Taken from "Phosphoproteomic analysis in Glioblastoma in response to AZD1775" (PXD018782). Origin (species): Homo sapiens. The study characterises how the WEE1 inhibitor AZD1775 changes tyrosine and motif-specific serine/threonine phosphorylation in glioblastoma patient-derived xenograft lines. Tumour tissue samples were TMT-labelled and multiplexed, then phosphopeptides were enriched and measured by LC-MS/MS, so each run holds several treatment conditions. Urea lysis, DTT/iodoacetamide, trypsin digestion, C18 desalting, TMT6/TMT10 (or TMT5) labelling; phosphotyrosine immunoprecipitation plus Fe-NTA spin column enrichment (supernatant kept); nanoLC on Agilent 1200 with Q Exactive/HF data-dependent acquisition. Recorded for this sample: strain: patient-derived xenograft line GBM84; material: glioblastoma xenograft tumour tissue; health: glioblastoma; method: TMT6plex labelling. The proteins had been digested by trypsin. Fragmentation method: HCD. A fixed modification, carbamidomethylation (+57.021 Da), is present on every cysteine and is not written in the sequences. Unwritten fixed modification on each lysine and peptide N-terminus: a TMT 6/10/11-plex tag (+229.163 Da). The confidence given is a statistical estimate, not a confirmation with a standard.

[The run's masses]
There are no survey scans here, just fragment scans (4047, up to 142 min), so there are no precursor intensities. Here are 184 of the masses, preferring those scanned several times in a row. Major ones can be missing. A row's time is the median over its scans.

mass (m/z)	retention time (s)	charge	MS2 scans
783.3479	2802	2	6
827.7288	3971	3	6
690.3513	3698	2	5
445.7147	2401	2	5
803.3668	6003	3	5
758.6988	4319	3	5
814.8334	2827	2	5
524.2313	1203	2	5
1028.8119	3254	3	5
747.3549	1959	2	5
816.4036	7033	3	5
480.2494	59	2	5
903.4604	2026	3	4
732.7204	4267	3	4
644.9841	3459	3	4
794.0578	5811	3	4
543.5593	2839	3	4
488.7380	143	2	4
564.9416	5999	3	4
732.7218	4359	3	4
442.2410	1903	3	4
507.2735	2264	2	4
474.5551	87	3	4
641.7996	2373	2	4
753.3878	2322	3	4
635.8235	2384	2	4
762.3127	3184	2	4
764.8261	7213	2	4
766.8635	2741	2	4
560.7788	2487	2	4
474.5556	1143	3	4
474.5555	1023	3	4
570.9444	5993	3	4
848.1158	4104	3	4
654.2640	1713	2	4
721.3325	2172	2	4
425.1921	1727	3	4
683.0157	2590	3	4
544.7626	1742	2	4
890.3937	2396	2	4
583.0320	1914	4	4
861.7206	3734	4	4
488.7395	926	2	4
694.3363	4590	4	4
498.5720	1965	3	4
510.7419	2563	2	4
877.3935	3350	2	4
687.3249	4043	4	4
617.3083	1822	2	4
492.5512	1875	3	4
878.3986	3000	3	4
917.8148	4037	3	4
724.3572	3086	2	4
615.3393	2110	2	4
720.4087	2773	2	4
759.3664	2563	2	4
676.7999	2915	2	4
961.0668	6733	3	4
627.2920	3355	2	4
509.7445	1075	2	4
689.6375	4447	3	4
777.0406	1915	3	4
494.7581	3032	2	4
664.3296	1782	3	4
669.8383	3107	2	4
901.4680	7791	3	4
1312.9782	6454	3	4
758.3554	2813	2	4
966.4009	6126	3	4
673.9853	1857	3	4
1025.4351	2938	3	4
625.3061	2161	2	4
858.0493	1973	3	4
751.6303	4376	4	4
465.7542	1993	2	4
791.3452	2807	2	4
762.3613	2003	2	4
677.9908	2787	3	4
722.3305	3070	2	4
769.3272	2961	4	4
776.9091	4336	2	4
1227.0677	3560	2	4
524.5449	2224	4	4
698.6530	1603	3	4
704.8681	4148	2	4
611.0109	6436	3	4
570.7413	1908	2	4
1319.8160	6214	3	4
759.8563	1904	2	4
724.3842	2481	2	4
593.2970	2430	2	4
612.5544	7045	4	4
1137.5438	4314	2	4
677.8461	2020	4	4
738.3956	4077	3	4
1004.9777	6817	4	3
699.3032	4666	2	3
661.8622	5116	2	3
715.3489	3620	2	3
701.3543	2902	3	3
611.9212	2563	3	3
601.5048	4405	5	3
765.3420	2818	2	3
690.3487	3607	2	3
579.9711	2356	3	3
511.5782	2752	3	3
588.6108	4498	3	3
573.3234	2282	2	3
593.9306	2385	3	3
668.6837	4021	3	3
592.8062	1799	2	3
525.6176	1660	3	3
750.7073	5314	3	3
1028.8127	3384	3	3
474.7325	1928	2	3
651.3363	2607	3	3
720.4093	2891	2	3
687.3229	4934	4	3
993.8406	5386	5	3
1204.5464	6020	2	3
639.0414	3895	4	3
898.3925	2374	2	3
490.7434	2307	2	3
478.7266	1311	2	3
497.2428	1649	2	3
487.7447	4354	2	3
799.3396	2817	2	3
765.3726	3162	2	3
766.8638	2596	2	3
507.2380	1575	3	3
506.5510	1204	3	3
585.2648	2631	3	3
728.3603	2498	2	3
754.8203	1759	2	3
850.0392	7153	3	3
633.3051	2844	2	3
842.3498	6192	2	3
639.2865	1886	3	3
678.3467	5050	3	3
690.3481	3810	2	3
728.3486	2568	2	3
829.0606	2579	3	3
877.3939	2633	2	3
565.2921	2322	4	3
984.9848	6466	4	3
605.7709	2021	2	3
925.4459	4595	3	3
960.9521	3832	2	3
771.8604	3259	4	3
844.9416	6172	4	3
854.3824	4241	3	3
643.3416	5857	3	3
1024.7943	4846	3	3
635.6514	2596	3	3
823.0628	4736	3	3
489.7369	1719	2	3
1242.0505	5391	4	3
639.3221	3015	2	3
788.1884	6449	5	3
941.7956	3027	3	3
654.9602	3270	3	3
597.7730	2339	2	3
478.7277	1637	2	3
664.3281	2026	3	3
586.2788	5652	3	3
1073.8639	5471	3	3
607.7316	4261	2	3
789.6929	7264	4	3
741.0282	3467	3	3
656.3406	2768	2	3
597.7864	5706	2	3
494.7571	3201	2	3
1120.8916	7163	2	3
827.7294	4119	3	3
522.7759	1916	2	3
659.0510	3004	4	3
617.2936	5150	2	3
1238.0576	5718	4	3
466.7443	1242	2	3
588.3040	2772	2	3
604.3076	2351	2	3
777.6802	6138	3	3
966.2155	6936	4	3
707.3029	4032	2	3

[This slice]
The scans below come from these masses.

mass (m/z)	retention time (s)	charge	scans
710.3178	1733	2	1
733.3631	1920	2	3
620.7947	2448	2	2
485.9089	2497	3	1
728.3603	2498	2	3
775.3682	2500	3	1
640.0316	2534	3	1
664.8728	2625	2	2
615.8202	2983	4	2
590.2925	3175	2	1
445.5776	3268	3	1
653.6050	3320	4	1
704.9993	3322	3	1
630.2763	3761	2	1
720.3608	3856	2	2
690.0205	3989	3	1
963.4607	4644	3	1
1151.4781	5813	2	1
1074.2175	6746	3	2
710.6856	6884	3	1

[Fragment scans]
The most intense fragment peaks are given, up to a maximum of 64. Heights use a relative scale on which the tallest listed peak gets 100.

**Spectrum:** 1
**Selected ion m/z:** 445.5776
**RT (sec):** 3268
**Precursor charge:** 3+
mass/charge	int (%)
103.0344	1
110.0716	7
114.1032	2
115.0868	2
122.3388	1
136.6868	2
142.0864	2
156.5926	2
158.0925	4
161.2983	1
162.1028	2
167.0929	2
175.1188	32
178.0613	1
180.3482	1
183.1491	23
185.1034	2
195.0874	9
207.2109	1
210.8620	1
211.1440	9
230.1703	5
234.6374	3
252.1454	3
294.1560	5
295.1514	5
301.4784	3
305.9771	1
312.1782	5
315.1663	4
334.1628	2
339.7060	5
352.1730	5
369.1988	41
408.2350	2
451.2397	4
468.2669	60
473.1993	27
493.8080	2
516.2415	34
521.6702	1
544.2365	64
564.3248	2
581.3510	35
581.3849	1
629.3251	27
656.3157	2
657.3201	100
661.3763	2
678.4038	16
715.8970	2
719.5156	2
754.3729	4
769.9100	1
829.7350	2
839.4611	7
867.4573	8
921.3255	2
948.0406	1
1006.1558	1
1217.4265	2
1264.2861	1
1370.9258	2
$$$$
Peptide call: Y(ph)ALPLVGHR
Chance of being right: 0.99
Fragment assignments: 110.0716 is imm. H, 156.5926 is y_2^2, 158.0925 is y_1-17, 167.0929 is internal GH-28, 175.1188 is y_1, 183.1491 is internal LP-28, 185.1034 is y_3^2, 195.0874 is internal GH, 211.1440 is internal LP, 230.1703 is tag ion, 234.6374 is y_4^2, 294.1560 is internal VGH, 295.1514 is y_2-17, 312.1782 is y_2, 339.7060 is y_6^2, 352.1730 is y_3-17, 369.1988 is y_3, 451.2397 is y_4-17, 468.2669 is y_4, 473.1993 is b_1, 516.2415 is a_2, 544.2365 is b_2, 564.3248 is y_5-17, 581.3510 is y_5, 629.3251 is a_3, 657.3201 is b_3, 661.3763 is y_6-17, 678.4038 is y_6, 754.3729 is b_4, 839.4611 is a_5, 867.4573 is b_5

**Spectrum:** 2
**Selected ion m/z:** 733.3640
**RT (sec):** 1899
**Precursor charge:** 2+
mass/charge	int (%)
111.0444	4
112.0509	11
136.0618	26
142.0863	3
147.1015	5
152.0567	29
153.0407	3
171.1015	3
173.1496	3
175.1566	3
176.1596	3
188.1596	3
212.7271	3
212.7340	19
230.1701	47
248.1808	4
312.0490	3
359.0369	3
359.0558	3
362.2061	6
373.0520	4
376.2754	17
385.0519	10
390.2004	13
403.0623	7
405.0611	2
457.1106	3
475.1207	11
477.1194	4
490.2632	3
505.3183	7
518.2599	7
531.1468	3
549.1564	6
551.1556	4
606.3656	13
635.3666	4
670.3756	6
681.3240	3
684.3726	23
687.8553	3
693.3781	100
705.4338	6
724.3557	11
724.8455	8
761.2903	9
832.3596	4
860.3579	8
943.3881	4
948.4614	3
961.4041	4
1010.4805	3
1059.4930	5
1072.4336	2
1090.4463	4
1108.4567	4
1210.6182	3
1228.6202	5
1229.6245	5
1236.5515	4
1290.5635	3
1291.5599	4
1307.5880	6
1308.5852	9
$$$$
Peptide call: CQY(ph)VTEK
Chance of being right: 0.99
Fragment assignments: 230.1701 is tag ion, 362.2061 is a_1, 376.2754 is y_1, 390.2004 is b_1, 490.2632 is a_2, 505.3183 is y_2, 518.2599 is b_2, 606.3656 is y_3, 684.3726 is p-98^2, 705.4338 is y_4, 724.3557 is p-18^2, 724.8455 is p-17^2, 761.2903 is b_3, 832.3596 is a_4, 860.3579 is b_4, 943.3881 is b_5-18, 948.4614 is y_5, 961.4041 is b_5, 1059.4930 is y_6-17, 1072.4336 is b_6-18, 1090.4463 is b_6

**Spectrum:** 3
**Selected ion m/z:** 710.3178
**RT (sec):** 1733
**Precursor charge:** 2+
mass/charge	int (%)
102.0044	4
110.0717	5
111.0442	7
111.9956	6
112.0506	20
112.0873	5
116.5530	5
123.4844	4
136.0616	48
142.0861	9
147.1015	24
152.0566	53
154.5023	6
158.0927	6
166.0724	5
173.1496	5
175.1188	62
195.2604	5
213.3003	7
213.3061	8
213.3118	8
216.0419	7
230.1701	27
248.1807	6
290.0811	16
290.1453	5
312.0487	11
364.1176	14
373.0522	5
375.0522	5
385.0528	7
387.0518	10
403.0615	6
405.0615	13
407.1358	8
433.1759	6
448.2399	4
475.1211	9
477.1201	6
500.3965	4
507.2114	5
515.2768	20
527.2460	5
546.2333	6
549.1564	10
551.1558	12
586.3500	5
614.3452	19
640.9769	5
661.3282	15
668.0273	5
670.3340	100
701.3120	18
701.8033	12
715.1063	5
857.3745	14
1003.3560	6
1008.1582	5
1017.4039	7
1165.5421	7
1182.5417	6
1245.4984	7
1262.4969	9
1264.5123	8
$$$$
Peptide call: GNNVY(ph)CLDR
Chance of being right: 0.99
Fragment assignments: 112.0873 is imm. R-17, 158.0927 is y_1-17, 175.1188 is y_1, 216.0419 is imm. Y(ph), 230.1701 is tag ion, 290.1453 is y_2, 515.2768 is b_3, 546.2333 is y_4-17, 586.3500 is a_4, 614.3452 is b_4, 661.3282 is p-98^2, 701.3120 is p-18^2, 701.8033 is p-17^2, 857.3745 is b_5, 1017.4039 is b_6

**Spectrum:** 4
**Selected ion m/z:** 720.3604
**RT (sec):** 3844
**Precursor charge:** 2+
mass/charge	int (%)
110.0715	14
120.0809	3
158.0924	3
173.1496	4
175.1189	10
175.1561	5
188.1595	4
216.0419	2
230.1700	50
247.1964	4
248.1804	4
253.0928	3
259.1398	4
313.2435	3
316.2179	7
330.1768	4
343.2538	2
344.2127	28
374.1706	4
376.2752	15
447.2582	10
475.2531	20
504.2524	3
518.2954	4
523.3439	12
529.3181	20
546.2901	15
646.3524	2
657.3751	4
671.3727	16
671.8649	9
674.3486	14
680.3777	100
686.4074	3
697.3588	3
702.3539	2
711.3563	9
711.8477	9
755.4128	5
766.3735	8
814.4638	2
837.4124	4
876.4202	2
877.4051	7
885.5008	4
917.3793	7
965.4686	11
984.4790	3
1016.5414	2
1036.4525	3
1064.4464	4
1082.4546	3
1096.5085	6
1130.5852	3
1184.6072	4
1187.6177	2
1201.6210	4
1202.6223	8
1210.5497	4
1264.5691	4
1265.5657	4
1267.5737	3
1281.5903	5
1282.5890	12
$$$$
Peptide call: NMAQY(ph)FK
Chance of being right: 0.99
Fragment assignments: 120.0809 is imm. F, 216.0419 is imm. Y(ph), 230.1700 is tag ion, 316.2179 is a_1, 344.2127 is b_1, 376.2752 is y_1, 447.2582 is a_2, 475.2531 is b_2, 518.2954 is a_3, 523.3439 is y_2, 546.2901 is b_3, 646.3524 is a_4, 671.3727 is p-98^2, 674.3486 is b_4, 711.3563 is p-18^2, 711.8477 is p-17^2, 766.3735 is y_3, 876.4202 is y_4-18, 877.4051 is y_4-17, 917.3793 is b_5, 965.4686 is y_5, 1036.4525 is a_6, 1064.4464 is b_6, 1096.5085 is y_6

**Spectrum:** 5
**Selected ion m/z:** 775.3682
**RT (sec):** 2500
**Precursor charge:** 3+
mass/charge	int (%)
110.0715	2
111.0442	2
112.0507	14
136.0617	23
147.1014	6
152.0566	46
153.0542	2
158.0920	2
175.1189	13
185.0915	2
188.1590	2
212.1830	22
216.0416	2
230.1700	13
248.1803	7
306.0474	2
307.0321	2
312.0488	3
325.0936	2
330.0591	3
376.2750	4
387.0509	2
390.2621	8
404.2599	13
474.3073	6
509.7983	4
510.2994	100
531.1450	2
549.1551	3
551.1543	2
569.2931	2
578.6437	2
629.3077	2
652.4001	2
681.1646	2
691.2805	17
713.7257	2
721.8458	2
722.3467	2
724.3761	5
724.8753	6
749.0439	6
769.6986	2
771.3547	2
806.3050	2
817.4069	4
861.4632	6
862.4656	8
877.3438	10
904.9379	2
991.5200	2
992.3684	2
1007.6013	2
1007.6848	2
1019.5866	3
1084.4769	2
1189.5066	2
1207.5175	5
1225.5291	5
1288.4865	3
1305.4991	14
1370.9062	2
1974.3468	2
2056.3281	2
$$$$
Peptide call: GKYPDPSEDADSSY(ph)VR
Chance of being right: 0.90
Fragment assignments: 158.0920 is y_1-17, 175.1189 is y_1, 185.0915 is internal PS, 216.0416 is imm. Y(ph), 230.1700 is tag ion, 404.2599 is b_3^2, 510.2994 is b_5^2, 691.2805 is y_5, 724.3761 is b_9^2, 724.8753 is b_9^2 isotope, 806.3050 is y_6, 817.4069 is b_11^2, 877.3438 is y_7, 992.3684 is y_8, 1019.5866 is b_5, 1305.4991 is y_11

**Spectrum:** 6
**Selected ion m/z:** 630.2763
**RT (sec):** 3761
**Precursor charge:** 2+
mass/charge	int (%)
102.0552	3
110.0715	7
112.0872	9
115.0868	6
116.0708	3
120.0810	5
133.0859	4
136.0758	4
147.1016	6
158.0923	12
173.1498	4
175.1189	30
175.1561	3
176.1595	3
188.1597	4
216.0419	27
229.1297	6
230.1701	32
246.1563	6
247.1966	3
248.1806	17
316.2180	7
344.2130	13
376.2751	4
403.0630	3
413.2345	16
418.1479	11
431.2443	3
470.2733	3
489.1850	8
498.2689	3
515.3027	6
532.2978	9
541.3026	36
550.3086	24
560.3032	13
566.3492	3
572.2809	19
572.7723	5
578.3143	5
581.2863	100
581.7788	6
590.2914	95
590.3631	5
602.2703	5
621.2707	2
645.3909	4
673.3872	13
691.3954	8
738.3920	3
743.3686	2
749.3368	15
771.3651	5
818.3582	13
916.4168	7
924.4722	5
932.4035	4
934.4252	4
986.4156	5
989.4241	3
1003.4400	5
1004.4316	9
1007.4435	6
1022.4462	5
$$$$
Peptide call: NS(ph)FLY(ph)AR
Chance of being right: 0.99
Fragment assignments: 112.0872 is imm. R-17, 120.0810 is imm. F, 136.0758 is imm. Y, 158.0923 is y_1-17, 175.1189 is y_1, 216.0419 is imm. Y(ph), 229.1297 is y_2-17, 230.1701 is tag ion, 246.1563 is y_2, 316.2180 is a_1, 344.2130 is b_1, 413.2345 is b_2-98, 489.1850 is y_3, 560.3032 is b_3-98, 581.2863 is p-98^2, 602.2703 is y_4, 621.2707 is p-18^2, 673.3872 is b_4-98, 743.3686 is a_4, 749.3368 is y_5, 771.3651 is b_4, 818.3582 is y_6-98, 916.4168 is b_5-98

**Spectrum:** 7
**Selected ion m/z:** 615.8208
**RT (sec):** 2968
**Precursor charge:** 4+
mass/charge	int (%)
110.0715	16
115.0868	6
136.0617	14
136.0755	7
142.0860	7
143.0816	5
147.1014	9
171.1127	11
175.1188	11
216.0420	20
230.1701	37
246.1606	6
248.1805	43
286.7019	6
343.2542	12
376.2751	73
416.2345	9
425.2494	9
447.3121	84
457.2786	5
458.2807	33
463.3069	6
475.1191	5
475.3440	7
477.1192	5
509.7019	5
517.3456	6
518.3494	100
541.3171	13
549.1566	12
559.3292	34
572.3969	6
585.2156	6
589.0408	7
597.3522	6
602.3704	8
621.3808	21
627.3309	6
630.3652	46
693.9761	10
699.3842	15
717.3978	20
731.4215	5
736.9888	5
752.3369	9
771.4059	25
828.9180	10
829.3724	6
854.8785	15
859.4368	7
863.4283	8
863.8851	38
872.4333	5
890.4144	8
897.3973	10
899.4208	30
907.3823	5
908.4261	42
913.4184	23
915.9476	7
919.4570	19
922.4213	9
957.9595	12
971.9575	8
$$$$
Peptide call: no peptide assigned

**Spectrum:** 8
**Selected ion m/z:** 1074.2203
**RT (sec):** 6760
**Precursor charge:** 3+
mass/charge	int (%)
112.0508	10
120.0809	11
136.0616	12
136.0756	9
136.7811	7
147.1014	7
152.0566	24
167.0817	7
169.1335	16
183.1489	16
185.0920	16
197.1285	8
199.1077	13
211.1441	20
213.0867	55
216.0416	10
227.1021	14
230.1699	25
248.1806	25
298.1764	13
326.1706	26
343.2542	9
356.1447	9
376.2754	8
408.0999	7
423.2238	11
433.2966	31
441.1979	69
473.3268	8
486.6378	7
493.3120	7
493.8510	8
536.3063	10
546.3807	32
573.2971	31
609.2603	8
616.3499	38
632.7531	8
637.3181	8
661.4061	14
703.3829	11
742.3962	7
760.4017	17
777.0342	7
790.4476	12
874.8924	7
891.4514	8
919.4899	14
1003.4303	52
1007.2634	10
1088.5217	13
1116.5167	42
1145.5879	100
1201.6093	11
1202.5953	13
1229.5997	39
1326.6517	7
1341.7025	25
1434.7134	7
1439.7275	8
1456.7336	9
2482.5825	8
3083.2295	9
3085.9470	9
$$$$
Peptide call: LSADSGY(ph)IIPLPDIDPVPEEEDLGK
Chance of being right: 0.99
Fragment assignments: 136.0756 is imm. Y, 169.1335 is internal PV-28, 183.1489 is internal IP-28, 185.0920 is internal PD-28, 197.1285 is internal PV, 199.1077 is internal PE-28, 211.1441 is internal IP, 213.0867 is internal PD, 216.0416 is imm. Y(ph), 227.1021 is internal PE, 230.1699 is tag ion, 326.1706 is internal LPD, 343.2542 is b_1, 356.1447 is internal PEE, 376.2754 is y_1, 423.2238 is internal PLPD, 433.2966 is y_2, 441.1979 is internal PDID, 473.3268 is a_3, 536.3063 is internal PLPDI, 546.3807 is y_3, 573.2971 is y_8^2, 616.3499 is b_4, 637.3181 is internal PDIDPV, 661.4061 is y_4, 703.3829 is b_5, 742.3962 is b_6-18, 760.4017 is b_6, 790.4476 is y_5, 891.4514 is y_14^2, 919.4899 is y_6, 1003.4303 is b_7, 1088.5217 is a_8, 1116.5167 is b_8, 1145.5879 is y_8, 1201.6093 is a_9, 1229.5997 is b_9, 1326.6517 is b_10, 1341.7025 is y_10, 1439.7275 is b_11, 1456.7336 is y_11

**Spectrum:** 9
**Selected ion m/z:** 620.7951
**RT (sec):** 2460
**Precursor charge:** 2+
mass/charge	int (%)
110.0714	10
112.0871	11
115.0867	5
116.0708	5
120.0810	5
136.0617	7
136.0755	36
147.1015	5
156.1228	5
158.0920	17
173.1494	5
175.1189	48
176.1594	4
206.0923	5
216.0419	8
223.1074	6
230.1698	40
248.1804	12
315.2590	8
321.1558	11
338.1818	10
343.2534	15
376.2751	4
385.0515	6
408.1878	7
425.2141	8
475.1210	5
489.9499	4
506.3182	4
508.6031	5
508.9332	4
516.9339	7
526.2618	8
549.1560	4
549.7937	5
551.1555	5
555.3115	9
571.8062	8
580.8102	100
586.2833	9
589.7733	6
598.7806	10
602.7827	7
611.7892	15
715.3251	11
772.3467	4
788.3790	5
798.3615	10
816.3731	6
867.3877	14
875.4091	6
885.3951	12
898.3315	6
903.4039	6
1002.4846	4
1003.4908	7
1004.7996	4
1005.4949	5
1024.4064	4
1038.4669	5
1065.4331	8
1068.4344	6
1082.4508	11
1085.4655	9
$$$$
Peptide call: LY(ph)ETSYR
Chance of being right: 0.99
Fragment assignments: 112.0871 is imm. R-17, 136.0755 is imm. Y, 158.0920 is y_1-17, 175.1189 is y_1, 216.0419 is imm. Y(ph), 230.1698 is tag ion, 315.2590 is a_1, 321.1558 is y_2-17, 338.1818 is y_2, 343.2534 is b_1, 408.1878 is y_3-17, 425.2141 is y_3, 526.2618 is y_4, 571.8062 is p-98^2, 586.2833 is b_2, 611.7892 is p-18^2, 715.3251 is b_3, 788.3790 is a_4, 798.3615 is b_4-18, 816.3731 is b_4, 875.4091 is a_5, 885.3951 is b_5-18, 898.3315 is y_6, 903.4039 is b_5

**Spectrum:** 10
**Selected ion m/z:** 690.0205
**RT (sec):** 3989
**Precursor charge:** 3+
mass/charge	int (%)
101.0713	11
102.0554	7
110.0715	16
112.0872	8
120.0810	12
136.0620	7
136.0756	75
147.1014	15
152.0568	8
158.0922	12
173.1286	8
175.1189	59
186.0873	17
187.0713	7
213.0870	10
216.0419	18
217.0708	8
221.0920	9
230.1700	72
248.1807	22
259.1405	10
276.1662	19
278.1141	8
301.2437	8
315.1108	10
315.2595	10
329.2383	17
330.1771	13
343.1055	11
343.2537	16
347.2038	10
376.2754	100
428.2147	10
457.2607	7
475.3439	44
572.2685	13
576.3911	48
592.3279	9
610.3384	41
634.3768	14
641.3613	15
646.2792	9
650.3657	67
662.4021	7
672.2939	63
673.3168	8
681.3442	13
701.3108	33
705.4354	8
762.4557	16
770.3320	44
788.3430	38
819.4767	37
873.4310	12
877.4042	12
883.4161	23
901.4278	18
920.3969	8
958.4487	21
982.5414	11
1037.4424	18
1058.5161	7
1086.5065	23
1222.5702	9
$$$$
Peptide call: VY(ph)ESIGQYGGETVK
Chance of being right: 0.99
Fragment assignments: 101.0713 is imm. Q, 102.0554 is imm. E, 136.0756 is imm. Y, 158.0922 is internal GQ-28, 186.0873 is internal GQ, 187.0713 is internal GE, 216.0419 is imm. Y(ph), 221.0920 is internal YG, 230.1700 is tag ion, 278.1141 is internal YGG, 301.2437 is a_1, 329.2383 is b_1, 376.2754 is y_1, 475.3439 is y_2, 572.2685 is b_2, 576.3911 is y_3, 673.3168 is a_3, 701.3108 is b_3, 705.4354 is y_4, 762.4557 is y_5, 770.3320 is b_4-18, 788.3430 is b_4, 819.4767 is y_6, 873.4310 is a_5, 883.4161 is b_5-18, 901.4278 is b_5, 958.4487 is b_6, 982.5414 is y_7, 1058.5161 is a_7, 1086.5065 is b_7

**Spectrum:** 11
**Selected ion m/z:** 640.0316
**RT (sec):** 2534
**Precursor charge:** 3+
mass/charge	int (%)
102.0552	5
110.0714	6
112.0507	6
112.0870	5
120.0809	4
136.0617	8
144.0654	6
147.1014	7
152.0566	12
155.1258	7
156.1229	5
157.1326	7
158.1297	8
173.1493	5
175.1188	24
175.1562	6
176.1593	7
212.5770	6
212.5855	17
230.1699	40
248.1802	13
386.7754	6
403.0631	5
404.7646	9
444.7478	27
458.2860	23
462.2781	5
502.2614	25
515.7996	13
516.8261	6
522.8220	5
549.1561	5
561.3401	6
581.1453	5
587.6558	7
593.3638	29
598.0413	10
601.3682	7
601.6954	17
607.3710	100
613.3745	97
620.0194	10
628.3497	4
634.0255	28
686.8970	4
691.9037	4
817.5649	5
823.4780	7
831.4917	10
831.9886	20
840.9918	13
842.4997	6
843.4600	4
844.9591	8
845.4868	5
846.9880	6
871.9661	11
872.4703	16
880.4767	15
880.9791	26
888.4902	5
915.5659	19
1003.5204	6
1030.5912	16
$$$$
Peptide call: NKVDDY(ph)IKR
Chance of being right: 0.90
Fragment assignments: 112.0870 is imm. R-17, 175.1188 is y_1, 230.1699 is tag ion, 444.7478 is y_4^2, 458.2860 is b_4^2, 502.2614 is y_5^2, 515.7996 is b_5^2, 607.3710 is p-98^3, 634.0255 is p-18^3, 888.4902 is y_4, 915.5659 is b_4, 1003.5204 is y_5, 1030.5912 is b_5

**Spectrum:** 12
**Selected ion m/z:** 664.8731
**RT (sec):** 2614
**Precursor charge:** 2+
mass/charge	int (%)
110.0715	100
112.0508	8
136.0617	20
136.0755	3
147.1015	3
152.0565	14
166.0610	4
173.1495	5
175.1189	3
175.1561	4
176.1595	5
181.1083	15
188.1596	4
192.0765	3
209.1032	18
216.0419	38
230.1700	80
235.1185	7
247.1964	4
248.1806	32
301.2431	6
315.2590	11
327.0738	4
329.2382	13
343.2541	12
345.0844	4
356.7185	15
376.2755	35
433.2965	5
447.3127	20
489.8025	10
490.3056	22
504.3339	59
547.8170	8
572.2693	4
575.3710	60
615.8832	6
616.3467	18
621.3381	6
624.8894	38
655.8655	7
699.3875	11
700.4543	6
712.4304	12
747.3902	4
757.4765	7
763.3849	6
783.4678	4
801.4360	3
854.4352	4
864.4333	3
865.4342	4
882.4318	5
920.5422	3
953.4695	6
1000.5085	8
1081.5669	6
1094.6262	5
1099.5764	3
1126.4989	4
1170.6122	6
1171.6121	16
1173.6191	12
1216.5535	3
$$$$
Peptide call: VY(ph)GPGVAK
Chance of being right: 0.90
Fragment assignments: 136.0755 is imm. Y, 216.0419 is imm. Y(ph), 230.1700 is tag ion, 301.2431 is a_1, 329.2382 is b_1, 376.2755 is y_1, 447.3127 is y_2, 572.2693 is b_2, 615.8832 is p-98^2, 655.8655 is p-18^2, 700.4543 is y_5, 757.4765 is y_6, 854.4352 is a_6, 882.4318 is b_6, 953.4695 is b_7, 1000.5085 is y_7

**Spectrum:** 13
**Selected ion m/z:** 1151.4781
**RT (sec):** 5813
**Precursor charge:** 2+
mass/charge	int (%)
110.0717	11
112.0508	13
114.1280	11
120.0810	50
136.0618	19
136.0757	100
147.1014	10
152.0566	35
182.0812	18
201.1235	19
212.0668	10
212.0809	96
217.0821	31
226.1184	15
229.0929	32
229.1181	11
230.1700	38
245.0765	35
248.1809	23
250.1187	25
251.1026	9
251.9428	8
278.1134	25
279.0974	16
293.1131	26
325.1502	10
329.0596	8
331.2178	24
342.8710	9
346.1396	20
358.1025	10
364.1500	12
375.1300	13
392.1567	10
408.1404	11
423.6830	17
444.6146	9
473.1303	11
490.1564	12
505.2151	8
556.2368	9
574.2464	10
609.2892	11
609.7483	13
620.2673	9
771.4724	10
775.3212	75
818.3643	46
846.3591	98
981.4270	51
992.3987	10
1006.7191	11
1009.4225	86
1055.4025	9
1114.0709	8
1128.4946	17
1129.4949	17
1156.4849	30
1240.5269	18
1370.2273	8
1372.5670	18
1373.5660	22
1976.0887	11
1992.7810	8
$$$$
Peptide call: TY(ph)SNAYFTDLNNYDEY
Chance of being right: 0.99
Fragment assignments: 120.0810 is imm. F, 136.0757 is imm. Y, 182.0812 is y_1, 230.1700 is tag ion, 293.1131 is y_2-18, 331.2178 is b_1, 346.1396 is internal FTD-18, 364.1500 is internal FTD, 392.1567 is internal NNY, 408.1404 is y_3-18, 556.2368 is b_2-18, 574.2464 is b_2, 775.3212 is b_4, 818.3643 is a_5, 846.3591 is b_5, 981.4270 is a_6, 992.3987 is b_6-17, 1009.4225 is b_6, 1128.4946 is a_7, 1129.4949 is a_7 isotope, 1156.4849 is b_7, 1372.5670 is b_9, 1373.5660 is b_9 isotope

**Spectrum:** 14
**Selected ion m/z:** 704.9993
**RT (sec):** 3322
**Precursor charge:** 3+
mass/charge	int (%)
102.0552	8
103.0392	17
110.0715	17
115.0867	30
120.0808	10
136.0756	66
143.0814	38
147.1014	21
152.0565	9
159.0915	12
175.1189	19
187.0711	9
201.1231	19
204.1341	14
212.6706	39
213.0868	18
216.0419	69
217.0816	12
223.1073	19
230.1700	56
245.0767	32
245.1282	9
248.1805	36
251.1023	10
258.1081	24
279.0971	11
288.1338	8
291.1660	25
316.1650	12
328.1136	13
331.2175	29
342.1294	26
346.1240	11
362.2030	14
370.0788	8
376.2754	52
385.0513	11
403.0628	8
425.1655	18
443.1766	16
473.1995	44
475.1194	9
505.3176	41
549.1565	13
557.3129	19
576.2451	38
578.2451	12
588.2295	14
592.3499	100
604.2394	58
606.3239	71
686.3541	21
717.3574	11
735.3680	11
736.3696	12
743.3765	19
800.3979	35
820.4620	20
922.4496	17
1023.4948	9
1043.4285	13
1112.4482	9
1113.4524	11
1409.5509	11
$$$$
Peptide call: TPEEGGY(ph)SYDISEK
Chance of being right: 0.98
Fragment assignments: 102.0552 is imm. E, 136.0756 is imm. Y, 216.0419 is imm. Y(ph), 230.1700 is tag ion, 331.2175 is b_1, 376.2754 is y_1, 505.3176 is y_2, 557.3129 is b_3, 592.3499 is y_3, 686.3541 is b_4, 743.3765 is b_5, 800.3979 is b_6, 820.4620 is y_5, 1043.4285 is b_7, 1112.4482 is b_8-18, 1113.4524 is b_8-18 isotope

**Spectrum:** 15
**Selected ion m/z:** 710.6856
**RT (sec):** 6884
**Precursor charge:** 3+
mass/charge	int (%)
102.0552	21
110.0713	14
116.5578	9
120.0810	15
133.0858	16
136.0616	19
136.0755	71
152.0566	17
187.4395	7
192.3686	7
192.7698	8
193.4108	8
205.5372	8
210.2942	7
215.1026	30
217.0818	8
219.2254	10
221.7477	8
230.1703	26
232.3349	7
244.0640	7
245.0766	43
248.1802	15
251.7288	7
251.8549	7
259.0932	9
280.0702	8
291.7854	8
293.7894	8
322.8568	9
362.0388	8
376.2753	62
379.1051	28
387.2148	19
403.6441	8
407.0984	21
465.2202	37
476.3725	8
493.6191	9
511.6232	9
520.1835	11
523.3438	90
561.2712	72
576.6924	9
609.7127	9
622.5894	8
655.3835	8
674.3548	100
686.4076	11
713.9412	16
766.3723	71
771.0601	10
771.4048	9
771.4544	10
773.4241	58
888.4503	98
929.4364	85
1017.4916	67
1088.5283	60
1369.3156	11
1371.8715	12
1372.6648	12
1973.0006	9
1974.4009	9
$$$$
Peptide call: DTDIVDEAIYY(ph)FK
Chance of being right: 0.95
Fragment assignments: 102.0552 is imm. E, 120.0810 is imm. F, 136.0755 is imm. Y, 215.1026 is internal VD, 217.0818 is internal TD, 230.1703 is tag ion, 245.0766 is internal DE, 376.2753 is y_1, 379.1051 is internal YY(ph)-28, 407.0984 is internal YY(ph), 465.2202 is y_4^2, 520.1835 is internal IYY(ph), 523.3438 is y_2, 561.2712 is b_3, 674.3548 is b_4, 766.3723 is y_3, 773.4241 is b_5, 888.4503 is b_6, 929.4364 is y_4, 1017.4916 is b_7, 1088.5283 is b_8

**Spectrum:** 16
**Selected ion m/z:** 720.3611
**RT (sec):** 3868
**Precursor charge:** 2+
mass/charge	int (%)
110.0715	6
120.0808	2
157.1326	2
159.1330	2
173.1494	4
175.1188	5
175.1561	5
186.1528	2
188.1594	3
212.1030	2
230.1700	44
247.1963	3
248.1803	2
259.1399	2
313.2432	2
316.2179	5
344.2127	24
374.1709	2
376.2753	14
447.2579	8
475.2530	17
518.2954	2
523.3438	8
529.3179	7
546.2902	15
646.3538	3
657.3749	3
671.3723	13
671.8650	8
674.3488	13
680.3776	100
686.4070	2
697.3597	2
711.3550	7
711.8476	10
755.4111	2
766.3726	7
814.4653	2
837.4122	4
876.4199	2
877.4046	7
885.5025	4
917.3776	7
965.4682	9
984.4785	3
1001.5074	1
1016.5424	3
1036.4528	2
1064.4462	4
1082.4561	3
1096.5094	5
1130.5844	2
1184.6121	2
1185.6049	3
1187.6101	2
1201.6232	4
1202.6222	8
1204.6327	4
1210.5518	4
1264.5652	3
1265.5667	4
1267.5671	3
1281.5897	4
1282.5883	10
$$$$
Same precursor as scan 4 and at about the same time. Shared peaks include scan 4's b_4, b_5, b_6, y_1, y_2, y_3, y_5 and y_6.
Peptide call: NMAQY(ph)FK
Chance of being right: 0.99
Fragment assignments: 120.0808 is imm. F, 230.1700 is tag ion, 316.2179 is a_1, 344.2127 is b_1, 376.2753 is y_1, 447.2579 is a_2, 475.2530 is b_2, 518.2954 is a_3, 523.3438 is y_2, 546.2902 is b_3, 646.3538 is a_4, 671.3723 is p-98^2, 674.3488 is b_4, 711.3550 is p-18^2, 711.8476 is p-17^2, 766.3726 is y_3, 876.4199 is y_4-18, 877.4046 is y_4-17, 917.3776 is b_5, 965.4682 is y_5, 1036.4528 is a_6, 1064.4462 is b_6, 1096.5094 is y_6

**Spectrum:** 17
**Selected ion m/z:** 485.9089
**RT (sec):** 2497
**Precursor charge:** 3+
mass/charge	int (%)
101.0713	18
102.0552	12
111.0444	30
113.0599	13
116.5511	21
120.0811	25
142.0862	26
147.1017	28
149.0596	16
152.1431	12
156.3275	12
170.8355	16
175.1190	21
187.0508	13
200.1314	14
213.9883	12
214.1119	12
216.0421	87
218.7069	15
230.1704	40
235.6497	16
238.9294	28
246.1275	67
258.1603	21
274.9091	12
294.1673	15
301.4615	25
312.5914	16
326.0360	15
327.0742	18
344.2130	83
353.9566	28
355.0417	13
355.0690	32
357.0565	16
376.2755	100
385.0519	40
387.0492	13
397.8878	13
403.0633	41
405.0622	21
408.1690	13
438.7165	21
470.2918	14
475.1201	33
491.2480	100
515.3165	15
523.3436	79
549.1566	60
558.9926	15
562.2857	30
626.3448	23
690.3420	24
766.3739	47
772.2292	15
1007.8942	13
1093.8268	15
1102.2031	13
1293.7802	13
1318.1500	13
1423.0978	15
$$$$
Against scan 16, this peptide measures about 16.00 Da heavier. Shared peaks include that scan's b_1, y_1, y_2 and y_3. Shifted by that mass: scan 16's b_2 to 491.2480, b_3 to 562.2857, b_4 to 690.3420.
Peptide call: NM(ox)AQY(ph)FK
Chance of being right: 0.99
Fragment assignments: 101.0713 is imm. Q, 120.0811 is imm. F, 216.0421 is imm. Y(ph), 230.1704 is tag ion, 344.2130 is b_1, 376.2755 is y_1, 491.2480 is b_2, 523.3436 is y_2, 562.2857 is b_3, 626.3448 is b_4-64, 690.3420 is b_4, 766.3739 is y_3

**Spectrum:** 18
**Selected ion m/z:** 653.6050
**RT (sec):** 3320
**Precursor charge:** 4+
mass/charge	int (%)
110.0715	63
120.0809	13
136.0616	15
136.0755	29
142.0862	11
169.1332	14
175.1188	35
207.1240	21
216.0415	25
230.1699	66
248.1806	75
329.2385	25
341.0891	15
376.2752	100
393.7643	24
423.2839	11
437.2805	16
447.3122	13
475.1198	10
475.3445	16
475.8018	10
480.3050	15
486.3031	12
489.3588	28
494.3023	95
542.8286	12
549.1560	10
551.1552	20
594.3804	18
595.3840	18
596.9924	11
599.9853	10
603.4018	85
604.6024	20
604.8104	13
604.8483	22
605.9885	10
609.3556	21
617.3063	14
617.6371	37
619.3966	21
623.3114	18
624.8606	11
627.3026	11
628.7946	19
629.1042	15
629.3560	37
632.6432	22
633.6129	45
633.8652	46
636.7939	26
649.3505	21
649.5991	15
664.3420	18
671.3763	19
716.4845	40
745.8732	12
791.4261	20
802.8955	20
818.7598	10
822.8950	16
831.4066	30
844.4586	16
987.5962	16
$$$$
Peptide call: KAQSNPY(ph)YNGPHLNLK
Chance of being right: 0.90
Other contenders: KAQSNPYY(ph)NGPHLNLK, 0.10
Fragment assignments under the best match: 110.0715 is imm. H, 136.0755 is imm. Y, 216.0415 is imm. Y(ph), 230.1699 is tag ion, 341.0891 is internal PY(ph), 376.2752 is y_1, 393.7643 is b_3^2, 437.2805 is b_4^2, 475.8018 is y_6^2, 489.3588 is y_2, 494.3023 is b_5^2, 542.8286 is b_6^2, 603.4018 is y_3, 629.1042 is p-98^4, 629.3560 is p-98^4 isotope, 632.6432 is b_12^3, 649.3505 is p-17^4, 649.5991 is p-17^4 isotope, 664.3420 is b_7^2, 716.4845 is y_4, 745.8732 is b_8^2, 802.8955 is b_9^2, 822.8950 is b_10-17^2, 831.4066 is b_10^2, 987.5962 is b_5

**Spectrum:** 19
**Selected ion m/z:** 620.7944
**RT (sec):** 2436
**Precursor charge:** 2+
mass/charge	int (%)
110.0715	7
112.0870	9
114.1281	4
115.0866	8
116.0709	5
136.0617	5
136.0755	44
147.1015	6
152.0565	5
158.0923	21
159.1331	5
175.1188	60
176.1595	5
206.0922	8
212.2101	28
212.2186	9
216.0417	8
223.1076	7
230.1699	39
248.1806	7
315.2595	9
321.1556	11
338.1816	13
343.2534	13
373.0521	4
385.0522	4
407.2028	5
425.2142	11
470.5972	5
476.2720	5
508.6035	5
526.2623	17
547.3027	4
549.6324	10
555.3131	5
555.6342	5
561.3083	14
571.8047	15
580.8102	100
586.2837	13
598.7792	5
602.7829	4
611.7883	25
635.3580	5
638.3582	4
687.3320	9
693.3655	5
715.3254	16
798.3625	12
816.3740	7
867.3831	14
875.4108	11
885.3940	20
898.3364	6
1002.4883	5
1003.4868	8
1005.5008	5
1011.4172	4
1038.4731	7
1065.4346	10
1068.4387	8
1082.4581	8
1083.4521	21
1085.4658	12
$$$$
Same precursor as scan 9 and at about the same time. Shared peaks include scan 9's b_2, b_3, b_4, y_1, y_2, y_3, y_4 and y_6.
Peptide call: LY(ph)ETSYR
Chance of being right: 0.99
Fragment assignments: 112.0870 is imm. R-17, 136.0755 is imm. Y, 158.0923 is y_1-17, 175.1188 is y_1, 216.0417 is imm. Y(ph), 230.1699 is tag ion, 315.2595 is a_1, 321.1556 is y_2-17, 338.1816 is y_2, 343.2534 is b_1, 407.2028 is y_3-18, 425.2142 is y_3, 526.2623 is y_4, 571.8047 is p-98^2, 586.2837 is b_2, 611.7883 is p-18^2, 687.3320 is a_3, 715.3254 is b_3, 798.3625 is b_4-18, 816.3740 is b_4, 885.3940 is b_5-18, 898.3364 is y_6

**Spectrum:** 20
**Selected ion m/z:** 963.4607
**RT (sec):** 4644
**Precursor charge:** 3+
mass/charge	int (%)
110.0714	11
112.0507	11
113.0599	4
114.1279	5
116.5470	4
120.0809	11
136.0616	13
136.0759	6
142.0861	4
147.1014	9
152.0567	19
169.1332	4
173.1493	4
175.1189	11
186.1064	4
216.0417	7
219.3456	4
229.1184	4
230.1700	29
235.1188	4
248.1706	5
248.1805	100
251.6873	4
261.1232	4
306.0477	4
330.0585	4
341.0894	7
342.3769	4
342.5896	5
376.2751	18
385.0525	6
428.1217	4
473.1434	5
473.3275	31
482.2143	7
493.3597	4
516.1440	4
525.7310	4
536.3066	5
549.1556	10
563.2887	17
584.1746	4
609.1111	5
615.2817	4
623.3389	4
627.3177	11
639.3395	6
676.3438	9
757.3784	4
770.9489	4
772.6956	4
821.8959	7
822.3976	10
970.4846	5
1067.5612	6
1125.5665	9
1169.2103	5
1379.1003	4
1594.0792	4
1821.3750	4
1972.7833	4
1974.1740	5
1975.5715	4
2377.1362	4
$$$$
Peptide call: RGFFICDQPYEPVSPY(ph)SCK
Chance of being right: 0.95
Fragment assignments: 120.0809 is imm. F, 136.0759 is imm. Y, 216.0417 is imm. Y(ph), 230.1700 is tag ion, 376.2751 is y_1, 482.2143 is y_5^2, 525.7310 is y_6^2, 536.3066 is y_2, 563.2887 is b_7^2, 615.2817 is y_8-17^2, 623.3389 is y_3, 627.3177 is b_8^2, 757.3784 is b_10^2, 821.8959 is b_11^2, 822.3976 is b_11^2 isotope, 1125.5665 is b_7

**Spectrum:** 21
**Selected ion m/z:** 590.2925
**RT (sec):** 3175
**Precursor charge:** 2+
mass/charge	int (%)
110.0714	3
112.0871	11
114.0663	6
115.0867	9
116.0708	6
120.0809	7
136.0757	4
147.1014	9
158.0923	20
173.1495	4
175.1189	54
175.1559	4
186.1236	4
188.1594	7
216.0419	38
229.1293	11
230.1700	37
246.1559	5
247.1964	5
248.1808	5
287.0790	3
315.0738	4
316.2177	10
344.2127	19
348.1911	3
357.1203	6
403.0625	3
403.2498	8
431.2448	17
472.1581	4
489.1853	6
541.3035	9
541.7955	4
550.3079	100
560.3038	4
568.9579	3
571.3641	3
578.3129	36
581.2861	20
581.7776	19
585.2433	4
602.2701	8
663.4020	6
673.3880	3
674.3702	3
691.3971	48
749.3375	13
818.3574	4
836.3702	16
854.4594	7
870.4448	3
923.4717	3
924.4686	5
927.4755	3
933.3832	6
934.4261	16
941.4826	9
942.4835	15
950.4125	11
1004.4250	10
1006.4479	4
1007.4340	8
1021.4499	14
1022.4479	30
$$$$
Compared with scan 6, this peptide measures about 79.97 Da lighter. Shared peaks include scan 6's b_1, y_1, y_2, y_3, y_4 and y_5. Moved by the same mass: scan 6's b_4 to 691.3971.
Peptide call: NSFLY(ph)AR
Chance of being right: 0.99
Fragment assignments: 112.0871 is imm. R-17, 120.0809 is imm. F, 136.0757 is imm. Y, 158.0923 is y_1-17, 175.1189 is y_1, 216.0419 is imm. Y(ph), 229.1293 is y_2-17, 230.1700 is tag ion, 246.1559 is y_2, 287.0790 is internal Y(ph)A-28, 315.0738 is internal Y(ph)A, 316.2177 is a_1, 344.2127 is b_1, 348.1911 is internal SFL, 357.1203 is internal LY(ph), 403.2498 is a_2, 431.2448 is b_2, 472.1581 is y_3-17, 489.1853 is y_3, 541.3035 is p-98^2, 560.3038 is b_3-18, 578.3129 is b_3, 581.2861 is p-18^2, 581.7776 is p-17^2, 585.2433 is y_4-17, 602.2701 is y_4, 663.4020 is a_4, 673.3880 is b_4-18, 674.3702 is b_4-17, 691.3971 is b_4, 749.3375 is y_5, 818.3574 is y_6-18, 836.3702 is y_6, 934.4261 is b_5

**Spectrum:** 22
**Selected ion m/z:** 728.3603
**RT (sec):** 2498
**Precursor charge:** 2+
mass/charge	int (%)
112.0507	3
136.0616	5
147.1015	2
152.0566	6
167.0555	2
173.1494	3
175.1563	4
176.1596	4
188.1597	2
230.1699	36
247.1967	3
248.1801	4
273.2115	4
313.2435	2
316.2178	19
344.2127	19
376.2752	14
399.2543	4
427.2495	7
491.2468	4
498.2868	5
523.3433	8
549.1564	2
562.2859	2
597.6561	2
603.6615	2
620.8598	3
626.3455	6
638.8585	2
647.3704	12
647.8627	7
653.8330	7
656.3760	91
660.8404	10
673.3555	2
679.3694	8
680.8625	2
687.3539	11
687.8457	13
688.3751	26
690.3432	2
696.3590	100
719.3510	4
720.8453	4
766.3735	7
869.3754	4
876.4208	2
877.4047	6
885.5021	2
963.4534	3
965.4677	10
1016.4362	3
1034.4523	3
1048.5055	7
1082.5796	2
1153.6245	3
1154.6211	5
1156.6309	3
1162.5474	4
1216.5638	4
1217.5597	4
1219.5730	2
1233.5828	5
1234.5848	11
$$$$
Same neutral mass as scan 17, in a different charge state and at about the same time. Shared peaks include that scan's b_1, b_2, b_3, b_4, y_1, y_2 and y_3.
Peptide call: NM(ox)AQY(ph)FK
Chance of being right: 0.99
Fragment assignments: 230.1699 is tag ion, 316.2178 is a_1, 344.2127 is b_1, 376.2752 is y_1, 427.2495 is b_2-64, 491.2468 is b_2, 498.2868 is b_3-64, 523.3433 is y_2, 562.2859 is b_3, 626.3455 is b_4-64, 679.3694 is p-98^2, 690.3432 is b_4, 696.3590 is p-64^2, 719.3510 is p-18^2, 766.3735 is y_3, 869.3754 is b_5-64, 876.4208 is y_4-18, 877.4047 is y_4-17, 965.4677 is y_5, 1016.4362 is b_6-64, 1048.5055 is y_6-64

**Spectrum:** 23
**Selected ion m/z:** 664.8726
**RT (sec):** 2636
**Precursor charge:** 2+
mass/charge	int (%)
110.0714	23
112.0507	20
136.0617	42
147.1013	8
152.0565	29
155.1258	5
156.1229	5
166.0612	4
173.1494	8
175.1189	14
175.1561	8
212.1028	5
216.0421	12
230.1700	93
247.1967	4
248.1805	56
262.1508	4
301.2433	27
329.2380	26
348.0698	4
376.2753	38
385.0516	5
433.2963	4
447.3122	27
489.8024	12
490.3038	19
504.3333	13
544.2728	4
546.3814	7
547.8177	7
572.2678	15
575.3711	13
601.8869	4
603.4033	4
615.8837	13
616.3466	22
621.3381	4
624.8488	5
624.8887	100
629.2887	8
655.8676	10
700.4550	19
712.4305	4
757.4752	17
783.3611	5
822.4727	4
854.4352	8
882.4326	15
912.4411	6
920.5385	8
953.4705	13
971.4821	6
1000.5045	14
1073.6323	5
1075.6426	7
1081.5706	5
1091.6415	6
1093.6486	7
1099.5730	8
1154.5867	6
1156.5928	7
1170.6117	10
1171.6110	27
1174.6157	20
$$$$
Same precursor as scan 12 and at about the same time. The peaks in common include scan 12's b_2, b_6, b_7, y_1, y_2, y_5, y_6 and y_7.
Peptide call: VY(ph)GPGVAK
Chance of being right: 0.99
Fragment assignments: 212.1028 is internal GPG, 216.0421 is imm. Y(ph), 230.1700 is tag ion, 301.2433 is a_1, 329.2380 is b_1, 376.2753 is y_1, 447.3122 is y_2, 544.2728 is a_2, 546.3814 is y_3, 572.2678 is b_2, 603.4033 is y_4, 615.8837 is p-98^2, 629.2887 is b_3, 655.8676 is p-18^2, 700.4550 is y_5, 757.4752 is y_6, 783.3611 is b_5, 854.4352 is a_6, 882.4326 is b_6, 953.4705 is b_7, 1000.5045 is y_7

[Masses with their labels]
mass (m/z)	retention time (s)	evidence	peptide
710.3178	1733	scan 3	GNNVY(ph)CLDR
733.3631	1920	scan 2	CQY(ph)VTEK
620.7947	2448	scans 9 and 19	LY(ph)ETSYR
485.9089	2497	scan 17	NM(ox)AQY(ph)FK
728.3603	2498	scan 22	NM(ox)AQY(ph)FK
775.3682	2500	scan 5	GKYPDPSEDADSSY(ph)VR
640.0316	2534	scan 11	NKVDDY(ph)IKR
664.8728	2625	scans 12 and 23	VY(ph)GPGVAK
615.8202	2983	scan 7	unassigned
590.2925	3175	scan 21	NSFLY(ph)AR
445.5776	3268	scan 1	Y(ph)ALPLVGHR
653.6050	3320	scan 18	KAQSNPY(ph)YNGPHLNLK (site uncertain)
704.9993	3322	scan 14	TPEEGGY(ph)SYDISEK
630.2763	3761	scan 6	NS(ph)FLY(ph)AR
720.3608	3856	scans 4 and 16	NMAQY(ph)FK
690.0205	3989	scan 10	VY(ph)ESIGQYGGETVK
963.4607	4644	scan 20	RGFFICDQPYEPVSPY(ph)SCK
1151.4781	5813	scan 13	TY(ph)SNAYFTDLNNYDEY
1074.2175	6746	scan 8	LSADSGY(ph)IIPLPDIDPVPEEEDLGK
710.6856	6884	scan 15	DTDIVDEAIYY(ph)FK